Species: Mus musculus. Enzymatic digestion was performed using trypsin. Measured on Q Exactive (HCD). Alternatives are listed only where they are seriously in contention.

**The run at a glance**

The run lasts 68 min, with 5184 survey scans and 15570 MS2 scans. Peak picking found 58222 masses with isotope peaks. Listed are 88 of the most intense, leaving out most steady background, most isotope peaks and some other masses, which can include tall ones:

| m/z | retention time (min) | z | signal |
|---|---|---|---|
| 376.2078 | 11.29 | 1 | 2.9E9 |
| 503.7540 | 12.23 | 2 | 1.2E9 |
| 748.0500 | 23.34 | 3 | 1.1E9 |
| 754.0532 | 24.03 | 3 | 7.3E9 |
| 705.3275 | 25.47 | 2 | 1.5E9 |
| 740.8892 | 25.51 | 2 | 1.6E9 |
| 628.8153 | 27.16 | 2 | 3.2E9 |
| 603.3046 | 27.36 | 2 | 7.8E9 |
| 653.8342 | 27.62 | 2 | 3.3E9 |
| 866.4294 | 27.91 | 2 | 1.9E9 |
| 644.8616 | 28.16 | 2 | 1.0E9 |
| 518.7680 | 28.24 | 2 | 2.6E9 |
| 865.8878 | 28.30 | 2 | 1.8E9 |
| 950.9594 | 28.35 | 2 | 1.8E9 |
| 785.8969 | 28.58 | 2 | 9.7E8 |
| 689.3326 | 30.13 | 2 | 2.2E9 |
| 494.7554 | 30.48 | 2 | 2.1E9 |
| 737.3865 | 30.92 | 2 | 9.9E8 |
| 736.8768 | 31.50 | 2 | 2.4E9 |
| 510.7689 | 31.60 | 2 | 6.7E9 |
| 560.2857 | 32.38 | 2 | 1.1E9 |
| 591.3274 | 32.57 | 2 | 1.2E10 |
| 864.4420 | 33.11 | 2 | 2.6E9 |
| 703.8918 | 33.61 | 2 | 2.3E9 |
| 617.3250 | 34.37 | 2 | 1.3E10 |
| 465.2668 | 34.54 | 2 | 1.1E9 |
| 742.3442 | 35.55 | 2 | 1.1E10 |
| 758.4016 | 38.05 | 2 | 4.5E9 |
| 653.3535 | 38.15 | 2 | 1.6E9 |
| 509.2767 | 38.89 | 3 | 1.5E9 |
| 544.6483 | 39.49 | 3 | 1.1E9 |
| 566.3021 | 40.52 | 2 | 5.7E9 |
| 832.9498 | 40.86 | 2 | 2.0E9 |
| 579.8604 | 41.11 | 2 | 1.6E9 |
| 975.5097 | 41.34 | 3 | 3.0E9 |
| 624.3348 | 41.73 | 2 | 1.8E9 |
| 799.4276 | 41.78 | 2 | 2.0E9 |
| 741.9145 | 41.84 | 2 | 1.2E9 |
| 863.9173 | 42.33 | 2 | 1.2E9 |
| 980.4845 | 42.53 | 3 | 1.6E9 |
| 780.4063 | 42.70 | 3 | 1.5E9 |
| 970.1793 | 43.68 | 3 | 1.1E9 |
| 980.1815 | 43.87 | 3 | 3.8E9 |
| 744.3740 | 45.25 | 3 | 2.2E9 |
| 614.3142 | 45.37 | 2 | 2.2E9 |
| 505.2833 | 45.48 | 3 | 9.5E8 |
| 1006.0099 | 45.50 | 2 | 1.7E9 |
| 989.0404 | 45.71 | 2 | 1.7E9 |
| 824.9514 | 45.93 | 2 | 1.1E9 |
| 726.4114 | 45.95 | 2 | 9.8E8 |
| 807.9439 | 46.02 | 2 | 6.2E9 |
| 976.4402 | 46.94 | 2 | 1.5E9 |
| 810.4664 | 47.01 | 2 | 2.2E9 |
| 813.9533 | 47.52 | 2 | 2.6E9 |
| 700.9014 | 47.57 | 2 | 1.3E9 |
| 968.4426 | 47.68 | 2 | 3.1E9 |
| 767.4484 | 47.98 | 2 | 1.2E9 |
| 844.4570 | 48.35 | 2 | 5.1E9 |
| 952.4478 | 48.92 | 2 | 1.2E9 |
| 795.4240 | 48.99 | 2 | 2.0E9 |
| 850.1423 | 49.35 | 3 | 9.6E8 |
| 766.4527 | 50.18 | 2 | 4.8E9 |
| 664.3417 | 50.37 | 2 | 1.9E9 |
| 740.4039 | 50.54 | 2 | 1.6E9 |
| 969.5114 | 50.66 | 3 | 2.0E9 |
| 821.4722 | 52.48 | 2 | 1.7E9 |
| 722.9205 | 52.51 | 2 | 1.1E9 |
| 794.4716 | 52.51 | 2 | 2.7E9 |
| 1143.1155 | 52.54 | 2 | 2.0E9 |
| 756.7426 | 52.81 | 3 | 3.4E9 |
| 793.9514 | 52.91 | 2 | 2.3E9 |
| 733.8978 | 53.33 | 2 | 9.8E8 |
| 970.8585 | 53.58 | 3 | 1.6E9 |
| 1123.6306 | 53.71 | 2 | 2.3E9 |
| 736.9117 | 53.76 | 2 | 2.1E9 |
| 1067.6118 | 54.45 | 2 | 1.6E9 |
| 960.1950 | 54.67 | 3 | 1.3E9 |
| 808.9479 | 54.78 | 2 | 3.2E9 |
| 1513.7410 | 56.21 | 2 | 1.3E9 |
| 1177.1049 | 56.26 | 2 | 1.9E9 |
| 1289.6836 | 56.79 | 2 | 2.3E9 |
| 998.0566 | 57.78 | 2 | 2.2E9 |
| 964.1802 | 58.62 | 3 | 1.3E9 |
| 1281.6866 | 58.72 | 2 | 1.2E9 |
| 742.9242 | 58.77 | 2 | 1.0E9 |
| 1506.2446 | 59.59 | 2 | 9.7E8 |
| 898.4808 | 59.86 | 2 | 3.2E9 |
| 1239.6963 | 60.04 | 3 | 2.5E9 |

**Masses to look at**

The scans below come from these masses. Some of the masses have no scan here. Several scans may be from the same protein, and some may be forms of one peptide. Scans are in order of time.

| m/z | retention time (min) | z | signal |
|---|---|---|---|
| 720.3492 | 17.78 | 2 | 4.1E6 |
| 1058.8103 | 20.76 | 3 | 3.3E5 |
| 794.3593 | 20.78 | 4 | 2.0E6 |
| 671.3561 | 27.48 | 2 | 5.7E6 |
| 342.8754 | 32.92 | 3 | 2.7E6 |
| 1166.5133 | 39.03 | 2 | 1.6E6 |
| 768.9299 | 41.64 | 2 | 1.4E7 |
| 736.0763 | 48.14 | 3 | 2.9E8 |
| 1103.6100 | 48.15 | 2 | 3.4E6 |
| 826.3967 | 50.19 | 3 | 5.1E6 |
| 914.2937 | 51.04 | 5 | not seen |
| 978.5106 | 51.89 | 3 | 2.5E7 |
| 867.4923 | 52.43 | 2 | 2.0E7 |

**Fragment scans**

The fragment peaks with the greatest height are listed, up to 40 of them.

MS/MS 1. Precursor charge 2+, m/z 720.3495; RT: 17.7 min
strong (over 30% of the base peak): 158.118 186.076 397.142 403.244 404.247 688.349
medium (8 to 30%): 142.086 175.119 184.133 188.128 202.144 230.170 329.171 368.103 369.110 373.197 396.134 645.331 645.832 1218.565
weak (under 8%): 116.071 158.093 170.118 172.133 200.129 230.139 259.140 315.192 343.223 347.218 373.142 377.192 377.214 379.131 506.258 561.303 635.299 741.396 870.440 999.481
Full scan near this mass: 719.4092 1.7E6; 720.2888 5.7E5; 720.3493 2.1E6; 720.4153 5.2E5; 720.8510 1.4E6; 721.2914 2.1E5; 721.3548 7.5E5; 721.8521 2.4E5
Proposed peptide: (+42.01)-M(+15.99)EK(+229.16)EEETTR
Probability: 90%
Peak annotations:
  158.093 y1-NH3
  175.119 y1
  230.170 tag ion
  259.140 y2-NH3
  377.214 y3
  506.258 y4
  561.303 y7 2+
  635.299 y5
  688.349 precursor-CH4SO 2+
  741.396 b4-CH4SO
  870.440 b5-CH4SO
  999.481 b6-CH4SO

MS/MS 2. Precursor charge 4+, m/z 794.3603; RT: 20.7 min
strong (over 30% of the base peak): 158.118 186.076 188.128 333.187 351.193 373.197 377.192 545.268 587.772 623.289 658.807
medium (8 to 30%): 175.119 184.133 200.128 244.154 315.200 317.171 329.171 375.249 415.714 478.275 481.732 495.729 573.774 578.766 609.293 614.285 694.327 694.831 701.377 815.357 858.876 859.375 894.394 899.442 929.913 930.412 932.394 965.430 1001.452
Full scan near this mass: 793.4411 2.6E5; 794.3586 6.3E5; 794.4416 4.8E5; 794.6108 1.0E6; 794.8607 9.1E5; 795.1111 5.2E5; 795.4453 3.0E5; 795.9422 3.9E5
Proposed peptide: (+229.16)-RAEDEC(+57.02)PSAAAASGAPGSRGDEEEPDSAR
Probability: 90%
Peak annotations:
  175.119 y1
  333.187 y3
  351.193 b4 2+
  415.714 b5 2+
  495.729 b6 2+
  545.268 y5
  578.766 b8-H2O 2+
  587.772 b8 2+
  614.285 b9-H2O 2+
  623.289 b9 2+
  658.807 b10 2+
  694.327 b11 2+
  694.831 b11 2+ M+1
  701.377 b4
  815.357 y16 2+
  858.876 y17 2+
  859.375 y17 2+ M+1
  894.394 y18 2+
  929.913 y19 2+
  930.412 y19 2+ M+1
  932.394 y8
  965.430 y20 2+

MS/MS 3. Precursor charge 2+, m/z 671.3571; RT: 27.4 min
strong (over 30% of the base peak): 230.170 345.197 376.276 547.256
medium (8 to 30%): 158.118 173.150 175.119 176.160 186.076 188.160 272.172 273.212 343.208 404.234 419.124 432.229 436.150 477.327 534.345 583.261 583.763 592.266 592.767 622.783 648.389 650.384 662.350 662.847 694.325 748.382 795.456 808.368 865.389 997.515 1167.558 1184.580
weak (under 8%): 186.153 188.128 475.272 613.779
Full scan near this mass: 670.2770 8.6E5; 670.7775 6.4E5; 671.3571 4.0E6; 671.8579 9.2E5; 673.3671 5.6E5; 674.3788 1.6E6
Proposed peptide: (+229.16)-DSDFNGTK(+229.16)
Probability: 99%
Peak annotations:
  230.170 tag ion
  345.197 b1
  376.276 y1
  404.234 a2
  432.229 b2
  477.327 y2
  534.345 y3
  547.256 b3
  648.389 y4
  662.350 precursor-H2O 2+
  662.847 precursor-NH3 2+
  694.325 b4
  795.456 y5
  808.368 b5
  865.389 b6
  997.515 y7

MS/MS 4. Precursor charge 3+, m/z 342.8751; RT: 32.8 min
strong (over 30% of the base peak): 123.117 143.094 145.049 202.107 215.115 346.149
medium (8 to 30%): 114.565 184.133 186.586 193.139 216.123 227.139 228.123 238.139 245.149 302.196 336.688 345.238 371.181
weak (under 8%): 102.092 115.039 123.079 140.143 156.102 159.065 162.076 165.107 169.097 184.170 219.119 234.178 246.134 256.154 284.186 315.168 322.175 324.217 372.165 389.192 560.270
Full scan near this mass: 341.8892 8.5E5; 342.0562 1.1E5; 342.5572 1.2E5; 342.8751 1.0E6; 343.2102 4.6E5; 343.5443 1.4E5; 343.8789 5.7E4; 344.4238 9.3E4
Proposed peptide: no reliable match

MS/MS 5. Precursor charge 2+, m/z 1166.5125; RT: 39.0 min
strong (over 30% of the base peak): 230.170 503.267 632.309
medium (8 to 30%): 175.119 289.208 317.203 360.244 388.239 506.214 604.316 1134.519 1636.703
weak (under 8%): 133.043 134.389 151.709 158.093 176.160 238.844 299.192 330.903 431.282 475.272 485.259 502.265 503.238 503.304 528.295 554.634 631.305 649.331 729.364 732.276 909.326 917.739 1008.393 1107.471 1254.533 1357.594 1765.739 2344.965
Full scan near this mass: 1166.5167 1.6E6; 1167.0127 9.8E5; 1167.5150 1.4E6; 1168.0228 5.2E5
Proposed peptide: (+229.16)-SADEPM(+15.99)TTFVVC(+57.02)NEC(+57.02)GNR
Probability: 99%
Peak annotations:
  133.043 Imm-C(cam)
  158.093 y1-NH3
  175.119 y1
  230.170 tag ion
  289.208 a1
  317.203 b1
  360.244 a2
  388.239 b2
  475.272 a3
  485.259 b3-H2O
  503.267 b3
  506.214 y4
  604.316 a4
  632.309 b4
  729.364 b5
  732.276 y6-NH3
  909.326 y7
  1008.393 y8
  1107.471 y9
  1134.519 precursor-CH4SO 2+
  1254.533 y10

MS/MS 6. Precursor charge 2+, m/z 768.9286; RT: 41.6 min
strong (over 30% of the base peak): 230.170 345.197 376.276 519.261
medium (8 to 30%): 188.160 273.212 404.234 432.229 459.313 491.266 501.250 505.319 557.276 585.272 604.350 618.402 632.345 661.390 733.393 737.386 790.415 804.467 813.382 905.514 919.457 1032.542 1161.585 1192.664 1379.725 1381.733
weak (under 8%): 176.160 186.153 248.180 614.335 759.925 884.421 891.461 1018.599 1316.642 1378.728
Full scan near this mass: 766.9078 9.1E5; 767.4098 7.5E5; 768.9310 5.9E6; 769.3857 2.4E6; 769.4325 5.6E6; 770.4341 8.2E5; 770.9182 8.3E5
Proposed peptide: (+229.16)-DSSITGELEK(+229.16)
Probability: 99%
Peak annotations:
  230.170 tag ion
  345.197 b1
  376.276 y1
  404.234 a2
  432.229 b2
  491.266 a3
  501.250 b3-H2O
  505.319 y2
  519.261 b3
  604.350 a4
  614.335 b4-H2O
  618.402 y3
  632.345 b4
  733.393 b5
  759.925 precursor-H2O 2+
  790.415 b6
  804.467 y5
  891.461 a7
  905.514 y6
  919.457 b7
  1018.599 y7
  1032.542 b8
  1161.585 b9
  1192.664 y9

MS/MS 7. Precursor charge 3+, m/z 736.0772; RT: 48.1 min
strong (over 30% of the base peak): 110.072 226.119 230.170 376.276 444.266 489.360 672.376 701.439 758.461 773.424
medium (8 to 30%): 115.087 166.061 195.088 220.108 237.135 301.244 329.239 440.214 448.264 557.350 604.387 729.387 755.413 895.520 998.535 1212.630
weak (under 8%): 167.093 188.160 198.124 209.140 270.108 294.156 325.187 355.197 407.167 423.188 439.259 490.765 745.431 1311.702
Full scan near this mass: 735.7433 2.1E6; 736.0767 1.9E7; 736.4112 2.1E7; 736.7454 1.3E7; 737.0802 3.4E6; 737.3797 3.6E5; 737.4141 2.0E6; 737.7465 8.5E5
Proposed peptide: (+229.16)-VDIDTPQVDVHGPDLK(+229.16)
Probability: 99%
Peak annotations:
  110.072 Imm-H
  167.093 int(HG-CO)
  195.088 int(HG)
  198.124 int(PQ-CO)
  209.140 int(VH-CO)
  226.119 int(PQ)
  230.170 tag ion
  237.135 int(VH)
  270.108 int(GPD)
  294.156 int(VHG)
  301.244 a1
  325.187 int(PQV)
  329.239 b1
  376.276 y1
  407.167 int(HGPD)
  439.259 y6-H2O 2+
  440.214 int(PQVD)
  444.266 b2
  448.264 y6 2+
  489.360 y2
  557.350 b3
  604.387 y3
  672.376 b4
  701.439 y4
  745.431 a5
  755.413 b5-H2O
  758.461 y5
  773.424 b5
  895.520 y6
  998.535 b7
  1212.630 b9
  1311.702 b10

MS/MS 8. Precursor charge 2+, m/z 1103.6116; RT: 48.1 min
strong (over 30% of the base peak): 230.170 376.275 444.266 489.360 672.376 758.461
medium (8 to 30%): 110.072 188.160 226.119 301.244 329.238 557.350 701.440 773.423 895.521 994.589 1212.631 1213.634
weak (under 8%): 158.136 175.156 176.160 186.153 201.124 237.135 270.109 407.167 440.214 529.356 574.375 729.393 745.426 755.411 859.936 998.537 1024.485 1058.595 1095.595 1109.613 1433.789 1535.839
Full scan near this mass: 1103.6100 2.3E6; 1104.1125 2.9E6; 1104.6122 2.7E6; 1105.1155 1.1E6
Same neutral mass as scan 7, at another charge and at about the same time. Recurring here: scan 7's b5, b7, b9, y1, y2, y4, y5 and y6.
Proposed peptide: (+229.16)-VDIDTPQVDVHGPDLK(+229.16)
Probability: 99%
Peak annotations:
  110.072 Imm-H
  226.119 int(PQ)
  230.170 tag ion
  237.135 int(VH)
  270.109 int(GPD)
  301.244 a1
  329.238 b1
  376.275 y1
  407.167 int(HGPD)
  440.214 int(PQVD)
  444.266 b2
  489.360 y2
  529.356 a3
  557.350 b3
  672.376 b4
  701.440 y4
  745.426 a5
  755.411 b5-H2O
  758.461 y5
  773.423 b5
  895.521 y6
  994.589 y7
  998.537 b7
  1109.613 y8
  1212.631 b9
  1213.634 b9 M+1
  1433.789 y11

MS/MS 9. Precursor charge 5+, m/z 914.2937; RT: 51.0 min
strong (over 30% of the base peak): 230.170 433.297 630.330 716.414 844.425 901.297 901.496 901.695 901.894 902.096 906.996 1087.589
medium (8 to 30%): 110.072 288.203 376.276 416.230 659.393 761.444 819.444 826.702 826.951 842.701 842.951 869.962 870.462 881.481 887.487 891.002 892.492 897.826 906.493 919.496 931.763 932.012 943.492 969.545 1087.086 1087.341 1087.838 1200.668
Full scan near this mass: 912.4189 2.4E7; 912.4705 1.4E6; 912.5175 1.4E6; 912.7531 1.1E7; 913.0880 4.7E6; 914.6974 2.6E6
Proposed peptide: (+229.16)-GEVDVDVPK(+229.16)LEGDLK(+229.16)GPNVDM(+15.99)SRPDIEIEGPEGK(+229.16) picked at isotope +1
Probability: 60%
Other candidates: (+229.16)-GEVDVDVPK(+229.16)LEGDLK(+229.16)GPN(+0.98)VDM(+15.99)SRPDIEIEGPEGK(+229.16), probability 15%; (+229.16)-GEVDVDVPK(+229.16)LEGDLK(+229.16)GP(+15.99)NVDMSRPDIEIEGPEGK(+229.16) picked at isotope +1, probability 5%; (+229.16)-GEVDVDVPK(+229.16)LEGDLK(+229.16)GPNVDMSRP(+15.99)DIEIEGPEGK(+229.16) picked at isotope +1, probability 5%
Peak annotations for the first candidate:
  230.170 tag ion
  376.276 y1
  416.230 b2
  433.297 y2
  630.330 b4
  659.393 y4
  716.414 y5
  761.444 b15 3+
  819.444 y13-H2O 2+
  844.425 b6
  901.297 precursor-CH4SO 5+
  901.496 precursor-CH4SO 5+ M+1
  901.695 precursor-CH4SO 5+ M+2
  901.894 precursor-CH4SO 5+ M+3
  906.493 b13 2+
  906.996 b13 2+ M+1
  943.492 b7
  1087.589 y8
  1200.668 y9

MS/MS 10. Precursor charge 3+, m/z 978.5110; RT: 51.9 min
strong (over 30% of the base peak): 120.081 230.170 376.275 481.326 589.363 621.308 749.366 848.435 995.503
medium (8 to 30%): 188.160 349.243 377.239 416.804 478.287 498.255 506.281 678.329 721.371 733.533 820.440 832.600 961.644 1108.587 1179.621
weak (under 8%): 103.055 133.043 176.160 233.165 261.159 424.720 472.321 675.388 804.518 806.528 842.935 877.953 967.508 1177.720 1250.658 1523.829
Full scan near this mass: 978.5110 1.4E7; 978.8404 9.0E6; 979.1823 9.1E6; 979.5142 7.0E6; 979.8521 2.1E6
Proposed peptide: (+229.16)-FEDGAVFLAAC(+57.02)SSGDTDEVK(+229.16)K(+229.16)
Probability: 99%
Peak annotations:
  120.081 Imm-F
  133.043 Imm-C(cam)
  230.170 tag ion
  233.165 int(FL-CO)
  261.159 int(FL)
  349.243 a1
  376.275 y1
  377.239 b1
  416.804 y3 2+
  472.321 y4-H2O 2+
  478.287 a2
  481.326 y4 2+
  506.281 b2
  589.363 y6 2+
  621.308 b3
  675.388 y8 2+
  678.329 b4
  721.371 a5
  733.533 y2
  749.366 b5
  820.440 a6
  832.600 y3
  848.435 b6
  877.953 y12 2+
  961.644 y4
  967.508 a7
  995.503 b7
  1108.587 b8
  1177.720 y6
  1179.621 b9
  1250.658 b10
  1523.829 y10

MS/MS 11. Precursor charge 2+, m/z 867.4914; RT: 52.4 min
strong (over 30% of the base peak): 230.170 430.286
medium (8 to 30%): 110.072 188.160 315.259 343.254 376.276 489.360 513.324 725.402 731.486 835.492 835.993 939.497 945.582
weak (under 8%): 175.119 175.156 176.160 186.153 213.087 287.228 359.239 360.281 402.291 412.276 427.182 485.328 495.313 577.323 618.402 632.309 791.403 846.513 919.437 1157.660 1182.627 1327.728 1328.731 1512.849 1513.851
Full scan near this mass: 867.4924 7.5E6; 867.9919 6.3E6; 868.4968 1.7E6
Proposed peptide: (+229.16)-ISM(+15.99)PDVDLELK(+229.16)
Probability: 99%
Peak annotations:
  213.087 int(PD)
  230.170 tag ion
  315.259 a1
  343.254 b1
  376.276 y1
  402.291 a2
  412.276 b2-H2O
  427.182 int(PDVD)
  430.286 b2
  489.360 y2
  513.324 b3-CH4SO
  577.323 b3
  618.402 y3
  725.402 b5-CH4SO
  731.486 y4
  835.492 precursor-CH4SO 2+
  835.993 precursor-CH4SO 2+ M+1
  846.513 y5
  939.497 b7-CH4SO
  945.582 y6
  1157.660 y8
  1327.728 y10-CH4SO
  1328.731 y10-CH4SO M+1

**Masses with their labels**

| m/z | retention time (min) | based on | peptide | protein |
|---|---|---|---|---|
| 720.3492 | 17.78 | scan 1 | (+42.01)-M(+15.99)EK(+229.16)EEETTR | Ahnak |
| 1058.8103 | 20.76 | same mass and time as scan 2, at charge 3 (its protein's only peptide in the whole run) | (+229.16)-RAEDEC(+57.02)PSAAAASGAPGSRGDEEEPDSAR | Pawr (rests on one peptide) |
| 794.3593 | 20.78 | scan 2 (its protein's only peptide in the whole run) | (+229.16)-RAEDEC(+57.02)PSAAAASGAPGSRGDEEEPDSAR | Pawr (rests on one peptide) |
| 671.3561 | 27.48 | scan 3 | (+229.16)-DSDFNGTK(+229.16) | Myh11 |
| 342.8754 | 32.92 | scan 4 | unassigned | - |
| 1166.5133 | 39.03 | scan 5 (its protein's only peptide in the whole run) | (+229.16)-SADEPM(+15.99)TTFVVC(+57.02)NEC(+57.02)GNR | Tcea1 (rests on one peptide) |
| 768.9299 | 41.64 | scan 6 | (+229.16)-DSSITGELEK(+229.16) | Myh11 |
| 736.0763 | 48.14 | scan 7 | (+229.16)-VDIDTPQVDVHGPDLK(+229.16) | Ahnak |
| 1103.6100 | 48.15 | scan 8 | (+229.16)-VDIDTPQVDVHGPDLK(+229.16) | Ahnak |
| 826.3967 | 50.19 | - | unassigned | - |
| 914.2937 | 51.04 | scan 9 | (+229.16)-GEVDVDVPK(+229.16)LEGDLK(+229.16)GPNVDM(+15.99)SRPDIEIEGPEGK(+229.16) picked at isotope +1 (modification uncertain) | Ahnak |
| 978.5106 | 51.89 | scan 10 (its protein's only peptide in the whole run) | (+229.16)-FEDGAVFLAAC(+57.02)SSGDTDEVK(+229.16)K(+229.16) | Ppp1r12b (rests on one peptide) |
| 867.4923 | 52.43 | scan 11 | (+229.16)-ISM(+15.99)PDVDLELK(+229.16) | Ahnak |

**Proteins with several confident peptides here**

- Scans 1, 7, 8, 9 and 11: 4 peptides of AHNAK nucleoprotein (Ahnak, E9Q616). These scans cover residues 1-9, 732-747, 2386-2419 and 4627-4637 of its 5656 residues.
- Scans 3 and 6: 2 peptides of Myosin-11 (Myh11, O08638). These scans cover residues 207-216 and 1962-1969 of its 1972 residues.